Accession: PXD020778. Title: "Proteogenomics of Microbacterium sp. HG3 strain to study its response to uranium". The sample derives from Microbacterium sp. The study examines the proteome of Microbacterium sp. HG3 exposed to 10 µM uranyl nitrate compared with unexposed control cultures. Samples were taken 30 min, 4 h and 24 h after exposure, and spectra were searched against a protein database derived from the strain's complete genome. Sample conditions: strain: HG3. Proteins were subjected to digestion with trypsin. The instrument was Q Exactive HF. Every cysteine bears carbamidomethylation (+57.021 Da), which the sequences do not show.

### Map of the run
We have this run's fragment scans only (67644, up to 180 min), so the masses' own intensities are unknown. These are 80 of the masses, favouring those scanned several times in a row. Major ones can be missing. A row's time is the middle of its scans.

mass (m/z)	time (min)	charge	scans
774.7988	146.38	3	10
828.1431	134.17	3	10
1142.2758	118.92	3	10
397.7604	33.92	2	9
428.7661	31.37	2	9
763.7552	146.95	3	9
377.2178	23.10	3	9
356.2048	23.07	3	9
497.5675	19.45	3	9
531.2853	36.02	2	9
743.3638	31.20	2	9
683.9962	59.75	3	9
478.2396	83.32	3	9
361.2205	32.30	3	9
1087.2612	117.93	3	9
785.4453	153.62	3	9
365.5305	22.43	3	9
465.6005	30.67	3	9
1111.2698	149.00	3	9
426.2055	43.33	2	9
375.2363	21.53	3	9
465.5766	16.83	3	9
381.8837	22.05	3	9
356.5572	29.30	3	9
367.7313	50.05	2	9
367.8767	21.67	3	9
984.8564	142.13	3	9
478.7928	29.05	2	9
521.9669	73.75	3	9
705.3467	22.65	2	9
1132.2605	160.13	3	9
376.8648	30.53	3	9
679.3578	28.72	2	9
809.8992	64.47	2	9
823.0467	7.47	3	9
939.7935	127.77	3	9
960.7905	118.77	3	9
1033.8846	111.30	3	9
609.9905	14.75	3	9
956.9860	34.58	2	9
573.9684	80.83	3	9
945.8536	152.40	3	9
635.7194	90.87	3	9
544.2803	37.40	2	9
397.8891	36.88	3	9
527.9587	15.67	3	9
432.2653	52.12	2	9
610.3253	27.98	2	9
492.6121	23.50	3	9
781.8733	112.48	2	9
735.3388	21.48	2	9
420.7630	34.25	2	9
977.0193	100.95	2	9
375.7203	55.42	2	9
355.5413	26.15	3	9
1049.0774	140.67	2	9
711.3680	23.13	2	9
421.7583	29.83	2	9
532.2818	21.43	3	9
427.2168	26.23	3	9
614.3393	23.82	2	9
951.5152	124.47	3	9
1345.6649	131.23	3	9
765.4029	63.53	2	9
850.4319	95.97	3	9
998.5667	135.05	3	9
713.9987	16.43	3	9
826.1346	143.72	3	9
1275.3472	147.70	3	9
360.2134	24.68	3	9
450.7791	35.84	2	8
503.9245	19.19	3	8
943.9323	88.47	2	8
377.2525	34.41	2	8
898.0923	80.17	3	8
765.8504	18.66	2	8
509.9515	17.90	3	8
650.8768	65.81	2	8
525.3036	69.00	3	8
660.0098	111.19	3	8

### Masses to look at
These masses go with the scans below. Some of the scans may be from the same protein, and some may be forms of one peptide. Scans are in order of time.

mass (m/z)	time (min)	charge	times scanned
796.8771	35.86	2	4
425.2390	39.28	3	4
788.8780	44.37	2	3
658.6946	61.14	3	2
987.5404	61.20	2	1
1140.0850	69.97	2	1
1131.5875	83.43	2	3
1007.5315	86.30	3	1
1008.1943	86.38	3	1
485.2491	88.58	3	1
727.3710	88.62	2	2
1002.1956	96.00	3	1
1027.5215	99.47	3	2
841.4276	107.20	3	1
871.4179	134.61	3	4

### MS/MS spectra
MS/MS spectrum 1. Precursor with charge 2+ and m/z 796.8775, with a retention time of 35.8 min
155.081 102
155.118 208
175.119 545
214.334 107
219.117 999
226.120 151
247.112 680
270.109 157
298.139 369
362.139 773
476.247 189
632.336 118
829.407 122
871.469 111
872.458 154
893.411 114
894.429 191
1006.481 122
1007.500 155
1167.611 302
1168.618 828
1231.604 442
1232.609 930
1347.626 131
Peptide: M(ox)VDPGALNM(ox)GVTAER, probability 0.99
Peak assignments: 155.081 [internal-PG], 175.119 [y1+], 219.117 [a2+], 226.120 [internal-PGA], 247.112 [b2+], 270.109 [internal-DPG], 298.139 [b3-CH4SO+], 362.139 [b3+], 476.247 [y4+], 632.336 [y6+], 893.411 [y8+], 1006.481 [y9+], 1167.611 [y12-CH4SO+], 1231.604 [y12+]

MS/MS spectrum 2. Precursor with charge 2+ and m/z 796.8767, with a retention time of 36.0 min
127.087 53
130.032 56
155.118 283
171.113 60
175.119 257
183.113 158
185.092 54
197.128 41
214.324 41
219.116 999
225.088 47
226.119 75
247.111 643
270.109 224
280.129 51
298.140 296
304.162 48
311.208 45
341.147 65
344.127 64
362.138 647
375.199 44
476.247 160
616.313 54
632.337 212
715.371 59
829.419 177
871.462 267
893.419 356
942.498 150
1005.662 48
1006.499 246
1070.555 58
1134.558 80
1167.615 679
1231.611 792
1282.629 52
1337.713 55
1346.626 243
Same precursor as scan 1 and at about the same time. Shared peaks include that scan's b2+, b3+, y1+, y4+, y6+, y8+, y9+ and y12+.
Peptide: M(ox)VDPGALNM(ox)GVTAER, probability 0.99
Peak assignments: 175.119 [y1+], 183.113 [b2-CH4SO+], 219.116 [a2+], 226.119 [internal-PGA], 247.111 [b2+], 270.109 [internal-DPG], 298.140 [b3-CH4SO+], 304.162 [y2+], 341.147 [internal-DPGA], 344.127 [b3-H2O+], 362.138 [b3+], 375.199 [y3+], 476.247 [y4+], 616.313 [y12++], 632.337 [y6+], 715.371 [y7-CH4SO+], 829.419 [y8-CH4SO+], 893.419 [y8+], 942.498 [y9-CH4SO+], 1006.499 [y9+], 1070.555 [y11-CH4SO+], 1134.558 [y11+], 1167.615 [y12-CH4SO+], 1231.611 [y12+], 1346.626 [y13+]

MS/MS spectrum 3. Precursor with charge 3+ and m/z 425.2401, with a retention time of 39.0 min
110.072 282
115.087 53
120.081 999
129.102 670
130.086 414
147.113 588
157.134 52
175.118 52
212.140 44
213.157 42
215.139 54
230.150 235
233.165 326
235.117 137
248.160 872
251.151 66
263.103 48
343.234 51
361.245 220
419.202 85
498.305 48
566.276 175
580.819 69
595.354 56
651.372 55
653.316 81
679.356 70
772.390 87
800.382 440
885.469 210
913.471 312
Peptide: IFDRFPHLTK, probability 0.99
Peak assignments: 110.072 [imm(H)], 120.081 [imm(F)], 129.102 [y1-H2O+], 130.086 [y1-NH3+], 147.113 [y1+], 215.139 [internal-LT], 230.150 [y2-H2O+], 233.165 [a2+], 235.117 [internal-PH], 248.160 [y2+], 251.151 [internal-HL], 263.103 [internal-FD], 343.234 [y3-H2O+], 361.245 [y3+], 419.202 [internal-FDR], 498.305 [y4+], 566.276 [internal-FDRF], 580.819 [y9++], 595.354 [y5+], 679.356 [b5+], 885.469 [a7+], 913.471 [b7+]

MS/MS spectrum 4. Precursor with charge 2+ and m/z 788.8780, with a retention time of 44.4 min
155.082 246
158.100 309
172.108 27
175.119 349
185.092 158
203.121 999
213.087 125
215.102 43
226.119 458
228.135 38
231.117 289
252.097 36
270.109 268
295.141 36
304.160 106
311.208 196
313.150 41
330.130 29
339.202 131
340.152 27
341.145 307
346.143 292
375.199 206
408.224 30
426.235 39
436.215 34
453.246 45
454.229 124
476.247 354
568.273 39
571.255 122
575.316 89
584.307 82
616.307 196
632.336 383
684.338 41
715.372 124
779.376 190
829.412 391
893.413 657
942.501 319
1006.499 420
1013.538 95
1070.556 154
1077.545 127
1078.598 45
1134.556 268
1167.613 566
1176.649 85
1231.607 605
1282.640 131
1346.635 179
Relative to scan 2, the neutral mass is about 16.00 Da lighter. Shared peaks include that scan's y4+, y6+, y8+, y9+, y11+, y12+, y12++ and y13+. Shifted by that mass: that scan's b2+ to 231.117, b3+ to 346.143.
Peptide: MVDPGALNM(ox)GVTAER, probability 0.99
Peak assignments: 155.082 [internal-PG], 175.119 [y1+], 185.092 [internal-DP-CO], 203.121 [a2+], 213.087 [internal-DP], 215.102 [internal-VD], 226.119 [internal-PGA], 228.135 [internal-LN], 231.117 [b2+], 270.109 [internal-DPG], 304.160 [y2+], 339.202 [internal-PGAL], 341.145 [internal-DPGA], 346.143 [b3+], 375.199 [y3+], 453.246 [internal-PGALN], 476.247 [y4+], 571.255 [b6+], 575.316 [y5+], 584.307 [y12-CH4SO++], 616.307 [y12++], 632.336 [y6+], 684.338 [b7+], 715.372 [y7-CH4SO+], 779.376 [y7+], 829.412 [y8-CH4SO+], 893.413 [y8+], 942.501 [y9-CH4SO+], 1006.499 [y9+], 1013.538 [y10-CH4SO+], 1070.556 [y11-CH4SO+], 1077.545 [y10+], 1134.556 [y11+], 1167.613 [y12-CH4SO+], 1231.607 [y12+], 1282.640 [y13-CH4SO+], 1346.635 [y13+]

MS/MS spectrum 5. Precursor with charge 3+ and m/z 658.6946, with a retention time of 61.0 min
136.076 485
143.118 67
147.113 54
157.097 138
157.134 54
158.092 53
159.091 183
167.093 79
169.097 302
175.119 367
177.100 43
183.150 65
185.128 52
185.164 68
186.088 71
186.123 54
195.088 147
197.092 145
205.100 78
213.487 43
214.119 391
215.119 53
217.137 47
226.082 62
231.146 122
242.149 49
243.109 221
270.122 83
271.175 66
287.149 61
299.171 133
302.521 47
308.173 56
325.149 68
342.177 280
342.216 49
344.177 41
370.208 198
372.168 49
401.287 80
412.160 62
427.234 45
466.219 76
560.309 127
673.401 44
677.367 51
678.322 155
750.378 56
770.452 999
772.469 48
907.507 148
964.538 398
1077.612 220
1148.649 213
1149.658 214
Peptide: VNQWGGAIALGHPLAASGVR, probability 0.99
Peak assignments: 157.097 [internal-GV], 157.134 [internal-AI-CO], 158.092 [y1-NH3+], 159.091 [imm(W)], 167.093 [internal-GH-CO], 175.119 [y1+], 185.128 [internal-AI], 186.088 [internal-GGA], 186.123 [a2+], 195.088 [internal-GH], 197.092 [b2-NH3+], 214.119 [b2+], 242.149 [internal-GAI], 243.109 [internal-NQ], 299.171 [internal-GGAI], 308.173 [internal-LGH], 325.149 [b3-NH3+], 342.177 [b3+], 372.168 [internal-QWG], 560.309 [y6+], 673.401 [y7+], 770.452 [y8+], 907.507 [y9+], 964.538 [y10+], 1077.612 [y11+], 1148.649 [y12+], 1149.658 [y12+ 13C]

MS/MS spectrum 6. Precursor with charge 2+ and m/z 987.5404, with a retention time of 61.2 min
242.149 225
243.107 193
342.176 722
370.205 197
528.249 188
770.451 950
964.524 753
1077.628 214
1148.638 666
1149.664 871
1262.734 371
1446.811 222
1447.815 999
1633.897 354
Same neutral mass as scan 5, at another charge and at about the same time. The peaks in common include scan 5's b3+, y8+, y10+, y11+ and y12+.
Peptide: VNQWGGAIALGHPLAASGVR, probability 0.90
Peak assignments: 242.149 [internal-GAI], 243.107 [internal-NQ], 342.176 [b3+], 528.249 [b4+], 770.451 [y8+], 964.524 [y10+], 1077.628 [y11+], 1148.638 [y12+], 1446.811 [y16+]

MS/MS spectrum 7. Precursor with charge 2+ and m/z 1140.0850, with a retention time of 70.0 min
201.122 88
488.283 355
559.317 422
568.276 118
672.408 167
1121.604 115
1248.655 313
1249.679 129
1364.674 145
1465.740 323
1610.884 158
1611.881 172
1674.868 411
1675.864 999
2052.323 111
Peptide: VTAGTSSPLTDGATM(ox)SLLAGGGAVK via the M+1 peak, probability 0.90
Peak assignments: 201.122 [b2+], 488.283 [y6+], 559.317 [y7+], 672.408 [y8+], 1248.655 [y14+], 1674.868 [y18+], 1675.864 [y18+ 13C]

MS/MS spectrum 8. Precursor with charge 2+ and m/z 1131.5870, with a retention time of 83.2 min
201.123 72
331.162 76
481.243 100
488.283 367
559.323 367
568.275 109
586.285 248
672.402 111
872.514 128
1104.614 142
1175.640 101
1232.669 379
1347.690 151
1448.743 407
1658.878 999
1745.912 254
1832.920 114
Peptide: VTAGTSSPLTDGATMSLLAGGGAVK, probability 0.99
Peak assignments: 201.123 [b2+], 331.162 [internal-TAGT], 488.283 [y6+], 559.323 [y7+], 586.285 [b7-H2O+], 672.402 [y8+], 872.514 [y10+], 1104.614 [y12+], 1175.640 [y13+], 1232.669 [y14+], 1347.690 [y15+], 1448.743 [y16+], 1658.878 [y18+], 1745.912 [y19+], 1832.920 [y20+]

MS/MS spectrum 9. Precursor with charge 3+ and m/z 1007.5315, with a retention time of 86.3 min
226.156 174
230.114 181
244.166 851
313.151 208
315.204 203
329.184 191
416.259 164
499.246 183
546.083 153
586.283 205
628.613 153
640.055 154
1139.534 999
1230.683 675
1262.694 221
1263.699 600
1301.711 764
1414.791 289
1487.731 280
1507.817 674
Peptide: VTAGTSSPLTDGATM(ox)SLLAGGGAVKEFGLAPK, probability 0.60
Peak assignments: 226.156 [y2-H2O+], 230.114 [internal-TAG], 244.166 [y2+], 315.204 [y3+], 329.184 [b4+], 499.246 [b6-H2O+], 586.283 [b7-H2O+], 1230.683 [y13+], 1301.711 [y14+], 1414.791 [y15+]

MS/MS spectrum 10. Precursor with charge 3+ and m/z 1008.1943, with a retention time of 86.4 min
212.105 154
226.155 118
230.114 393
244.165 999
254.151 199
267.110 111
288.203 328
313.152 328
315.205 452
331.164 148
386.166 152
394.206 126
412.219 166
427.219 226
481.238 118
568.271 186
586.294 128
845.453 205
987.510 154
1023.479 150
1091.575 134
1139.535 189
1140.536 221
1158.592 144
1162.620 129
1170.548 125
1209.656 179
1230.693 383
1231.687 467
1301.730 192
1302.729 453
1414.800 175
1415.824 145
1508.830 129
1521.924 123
Peptide: VTAGTSSPLTDGATM(ox)SLLAGGGAVKEFGLAPK via the M+2 peak, probability 0.60
Peak assignments: 212.105 [internal-TAG-H2O], 226.155 [y2-H2O+], 230.114 [internal-TAG], 244.165 [y2+], 254.151 [b3-H2O+], 315.205 [y3+], 331.164 [internal-TAGT], 412.219 [b5-H2O+], 427.219 [internal-PLTD], 1230.693 [y13+], 1231.687 [y13+ 13C], 1301.730 [y14+], 1302.729 [y14+ 13C]

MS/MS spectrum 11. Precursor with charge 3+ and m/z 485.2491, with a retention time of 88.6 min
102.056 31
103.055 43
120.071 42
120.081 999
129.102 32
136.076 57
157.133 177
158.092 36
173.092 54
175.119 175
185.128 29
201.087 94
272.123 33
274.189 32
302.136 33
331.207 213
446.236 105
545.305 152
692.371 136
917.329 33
Peptide: AEISDVFFVDGVR, probability 0.99
Peak assignments: 102.056 [imm(E)], 120.081 [imm(F)], 158.092 [y1-NH3+], 173.092 [a2+], 175.119 [y1+], 201.087 [b2+], 272.123 [internal-VDG], 274.189 [y2+], 302.136 [internal-SDV], 331.207 [y3+], 446.236 [y4+], 545.305 [y5+], 692.371 [y6+]

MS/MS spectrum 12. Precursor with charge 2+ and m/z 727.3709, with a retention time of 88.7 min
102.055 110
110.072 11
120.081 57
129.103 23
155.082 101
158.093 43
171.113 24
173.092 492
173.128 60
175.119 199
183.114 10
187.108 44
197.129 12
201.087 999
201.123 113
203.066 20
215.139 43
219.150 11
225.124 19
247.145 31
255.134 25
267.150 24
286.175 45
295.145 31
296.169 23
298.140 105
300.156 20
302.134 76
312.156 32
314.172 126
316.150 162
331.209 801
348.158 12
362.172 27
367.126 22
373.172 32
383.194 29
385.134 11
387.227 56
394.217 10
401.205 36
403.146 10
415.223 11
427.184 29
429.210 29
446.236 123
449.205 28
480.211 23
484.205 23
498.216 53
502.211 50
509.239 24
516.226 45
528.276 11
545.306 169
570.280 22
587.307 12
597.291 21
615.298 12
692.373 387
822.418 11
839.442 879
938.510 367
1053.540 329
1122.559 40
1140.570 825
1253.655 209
The same neutral mass as scan 11, at another charge and at about the same time. The peaks in common include that scan's b2+, y1+, y3+, y4+, y5+ and y6+.
Peptide: AEISDVFFVDGVR, probability 0.99
Peak assignments: 102.055 [imm(E)], 120.081 [imm(F)], 158.093 [y1-NH3+], 173.092 [a2+], 173.128 [internal-IS-CO], 175.119 [y1+], 183.114 [internal-IS-H2O], 201.087 [b2+], 201.123 [internal-IS], 203.066 [internal-SD], 219.150 [internal-VF-CO], 247.145 [internal-VF], 267.150 [internal-FF-CO], 286.175 [a3+], 295.145 [internal-FF], 298.140 [internal-ISD-H2O], 302.134 [internal-SDV], 314.172 [b3+], 316.150 [internal-ISD], 331.209 [y3+], 362.172 [internal-DVF], 383.194 [b4-H2O+], 401.205 [b4+], 429.210 [y4-NH3+], 446.236 [y4+], 449.205 [internal-SDVF], 498.216 [b5-H2O+], 509.239 [internal-DVFF], 516.226 [b5+], 528.276 [y5-NH3+], 545.306 [y5+], 587.307 [a6+], 597.291 [b6-H2O+], 615.298 [b6+], 692.373 [y6+], 822.418 [y7-NH3+], 839.442 [y7+], 938.510 [y8+], 1053.540 [y9+], 1122.559 [y10-H2O+], 1140.570 [y10+], 1253.655 [y11+]

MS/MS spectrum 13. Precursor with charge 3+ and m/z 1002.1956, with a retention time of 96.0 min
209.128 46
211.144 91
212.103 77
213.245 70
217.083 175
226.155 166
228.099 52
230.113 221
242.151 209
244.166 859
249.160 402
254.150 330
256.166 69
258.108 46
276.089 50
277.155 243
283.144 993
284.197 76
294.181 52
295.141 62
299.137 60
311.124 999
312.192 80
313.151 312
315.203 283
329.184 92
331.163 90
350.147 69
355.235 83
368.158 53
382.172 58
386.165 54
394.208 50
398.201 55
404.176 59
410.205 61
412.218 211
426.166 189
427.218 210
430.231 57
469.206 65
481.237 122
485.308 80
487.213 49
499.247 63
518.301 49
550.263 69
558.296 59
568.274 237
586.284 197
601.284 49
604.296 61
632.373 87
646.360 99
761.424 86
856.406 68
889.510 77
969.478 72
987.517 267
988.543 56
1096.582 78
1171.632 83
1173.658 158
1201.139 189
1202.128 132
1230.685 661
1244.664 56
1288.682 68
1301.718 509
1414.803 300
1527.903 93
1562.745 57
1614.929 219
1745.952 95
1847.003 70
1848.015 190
Against scan 8, the neutral mass is about 742.41 Da heavier. Shifted by that mass: that scan's y6+ to 1230.685 (y13+ here), y7+ to 1301.718 (y14+ here), y8+ to 1414.803 (y15+ here), y10+ to 1614.929 (y17+ here), y12+ to 1847.003 (y19+ here).
Peptide: VTAGTSSPLTDGATMSLLAGGGAVKEFGLAPK, probability 0.99
Peak assignments: 212.103 [internal-TAG-H2O], 226.155 [y2-H2O+], 230.113 [internal-TAG], 242.151 [internal-LAG], 244.166 [y2+], 254.150 [b3-H2O+], 294.181 [internal-PLT-H2O], 312.192 [internal-PLT], 315.203 [y3+], 329.184 [b4+], 331.163 [internal-TAGT], 355.235 [internal-LLAG], 412.218 [b5-H2O+], 427.218 [internal-PLTD], 430.231 [b5+], 485.308 [y5+], 499.247 [b6-H2O+], 586.284 [b7-H2O+], 604.296 [b7+], 632.373 [y6+], 761.424 [y7+], 889.510 [y8+], 1173.658 [y12+], 1201.139 [y25++], 1230.685 [y13+], 1244.664 [y26++], 1301.718 [y14+], 1414.803 [y15+], 1527.903 [y16+], 1614.929 [y17+], 1745.952 [y18+], 1847.003 [y19+]

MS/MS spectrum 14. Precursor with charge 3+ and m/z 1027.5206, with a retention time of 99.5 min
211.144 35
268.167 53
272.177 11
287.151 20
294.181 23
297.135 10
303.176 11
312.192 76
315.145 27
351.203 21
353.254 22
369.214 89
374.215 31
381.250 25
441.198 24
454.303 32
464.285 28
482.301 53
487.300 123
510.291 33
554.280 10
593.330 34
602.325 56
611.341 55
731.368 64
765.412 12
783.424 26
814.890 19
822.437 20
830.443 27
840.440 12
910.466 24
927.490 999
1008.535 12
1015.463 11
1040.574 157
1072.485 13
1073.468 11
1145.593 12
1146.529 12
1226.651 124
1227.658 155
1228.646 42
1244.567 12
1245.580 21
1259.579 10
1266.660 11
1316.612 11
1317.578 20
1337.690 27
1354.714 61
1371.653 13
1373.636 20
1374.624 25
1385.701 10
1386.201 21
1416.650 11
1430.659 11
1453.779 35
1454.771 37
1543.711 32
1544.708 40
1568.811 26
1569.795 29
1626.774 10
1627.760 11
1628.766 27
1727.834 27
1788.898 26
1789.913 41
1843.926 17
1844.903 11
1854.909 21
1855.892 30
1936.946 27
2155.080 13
Peptide: TPIGLETAGPAHFGYDVQWIPVEDIAQR, probability 0.99
Peak assignments: 211.144 [internal-PI], 268.167 [internal-PIG], 287.151 [internal-QW-CO], 294.181 [b3-H2O+], 303.176 [y2+], 312.192 [b3+], 315.145 [internal-QW], 351.203 [b4-H2O+], 369.214 [b4+], 374.215 [y3+], 381.250 [internal-PIGL], 441.198 [internal-PVED], 454.303 [a5+], 464.285 [b5-H2O+], 482.301 [b5+], 487.300 [y4+], 510.291 [internal-PIGLE], 554.280 [internal-PVEDI], 593.330 [b6-H2O+], 602.325 [y5+], 611.341 [b6+], 731.368 [y6+], 765.412 [b8-H2O+], 783.424 [b8+], 822.437 [b9-H2O+], 830.443 [y7+], 840.440 [b9+], 910.466 [y8-NH3+], 927.490 [y8+], 1008.535 [b11+], 1040.574 [y9+], 1145.593 [b12+], 1226.651 [y10+], 1227.658 [y10+ 13C], 1337.690 [y11-NH3+], 1354.714 [y11+], 1453.779 [y12+], 1454.771 [y12+ 13C], 1568.811 [y13+], 1627.760 [b16+], 1788.898 [y15+], 1789.913 [y15+ 13C], 1854.909 [b18+]

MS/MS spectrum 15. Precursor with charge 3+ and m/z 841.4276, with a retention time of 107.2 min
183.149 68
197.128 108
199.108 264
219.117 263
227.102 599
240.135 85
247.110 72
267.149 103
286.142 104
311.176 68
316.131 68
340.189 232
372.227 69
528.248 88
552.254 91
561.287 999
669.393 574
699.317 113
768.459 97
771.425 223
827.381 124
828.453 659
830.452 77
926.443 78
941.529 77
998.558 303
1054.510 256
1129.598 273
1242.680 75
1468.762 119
Peptide: M(ox)VSFAFAGVQPEIMGIGPIPSTEK, probability 0.99
Peak assignments: 199.108 [internal-PE-CO], 219.117 [a2+], 227.102 [internal-PE], 247.110 [b2+], 286.142 [internal-PST], 316.131 [b3-H2O+], 340.189 [internal-PEI], 528.248 [internal-PEIMG], 552.254 [b5+], 561.287 [y5+], 699.317 [b6+], 771.425 [y7+], 827.381 [b8+], 828.453 [y8+], 926.443 [b9+], 941.529 [y9+], 998.558 [y10+], 1054.510 [b10+], 1129.598 [y11+], 1242.680 [y12+], 1468.762 [y14+]

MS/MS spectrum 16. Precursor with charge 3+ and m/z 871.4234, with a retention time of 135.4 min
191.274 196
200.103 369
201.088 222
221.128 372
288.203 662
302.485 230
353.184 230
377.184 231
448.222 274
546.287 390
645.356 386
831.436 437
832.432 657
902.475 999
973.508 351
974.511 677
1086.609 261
Peptide: TFGAAPSYDTPAM(ox)AELAAWVEEIR, probability 0.90
Peak assignments: 200.103 [internal-GAA], 201.088 [internal-AE], 221.128 [a2+], 288.203 [y2+], 377.184 [b4+], 448.222 [b5+], 546.287 [y4+], 645.356 [y5+], 831.436 [y6+], 902.475 [y7+], 973.508 [y8+], 1086.609 [y9+]

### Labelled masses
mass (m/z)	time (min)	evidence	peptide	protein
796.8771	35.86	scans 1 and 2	M(ox)VDPGALNM(ox)GVTAER	Thiolase family protein (A0ACD4BAB6)
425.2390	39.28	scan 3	IFDRFPHLTK	Thiolase family protein (A0ACD4BAB6)
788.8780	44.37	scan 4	MVDPGALNM(ox)GVTAER	Thiolase family protein (A0ACD4BAB6)
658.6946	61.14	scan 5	VNQWGGAIALGHPLAASGVR	Thiolase family protein (A0ACD4BAB6)
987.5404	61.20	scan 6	VNQWGGAIALGHPLAASGVR	Thiolase family protein (A0ACD4BAB6)
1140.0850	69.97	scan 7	VTAGTSSPLTDGATM(ox)SLLAGGGAVK via the M+1 peak	Thiolase family protein (A0ACD4BAB6)
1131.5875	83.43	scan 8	VTAGTSSPLTDGATMSLLAGGGAVK	Thiolase family protein (A0ACD4BAB6)
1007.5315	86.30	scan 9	VTAGTSSPLTDGATM(ox)SLLAGGGAVKEFGLAPK (uncertain)	Thiolase family protein (A0ACD4BAB6), if the peptide is right
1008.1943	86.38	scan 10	VTAGTSSPLTDGATM(ox)SLLAGGGAVKEFGLAPK via the M+2 peak (uncertain)	Thiolase family protein (A0ACD4BAB6), if the peptide is right
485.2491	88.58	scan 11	AEISDVFFVDGVR	Thiolase family protein (A0ACD4BAB6)
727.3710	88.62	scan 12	AEISDVFFVDGVR	Thiolase family protein (A0ACD4BAB6)
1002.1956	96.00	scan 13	VTAGTSSPLTDGATMSLLAGGGAVKEFGLAPK	Thiolase family protein (A0ACD4BAB6)
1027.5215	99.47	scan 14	TPIGLETAGPAHFGYDVQWIPVEDIAQR	-
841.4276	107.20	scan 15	M(ox)VSFAFAGVQPEIMGIGPIPSTEK	Thiolase family protein (A0ACD4BAB6)
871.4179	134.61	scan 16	TFGAAPSYDTPAM(ox)AELAAWVEEIR	-

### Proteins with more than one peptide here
- Scans 1, 2, 3, 4, 5, 6, 7, 8, 11, 12, 13 and 15: 7 peptides of Thiolase family protein (NMQ05_08500, A0ACD4BAB6, Microbacterium maritypicum). These scans cover residues 2-14, 145-169, 239-270, 273-296 and 337-356 of its 401 residues. Scans 9 and 10 may belong here too.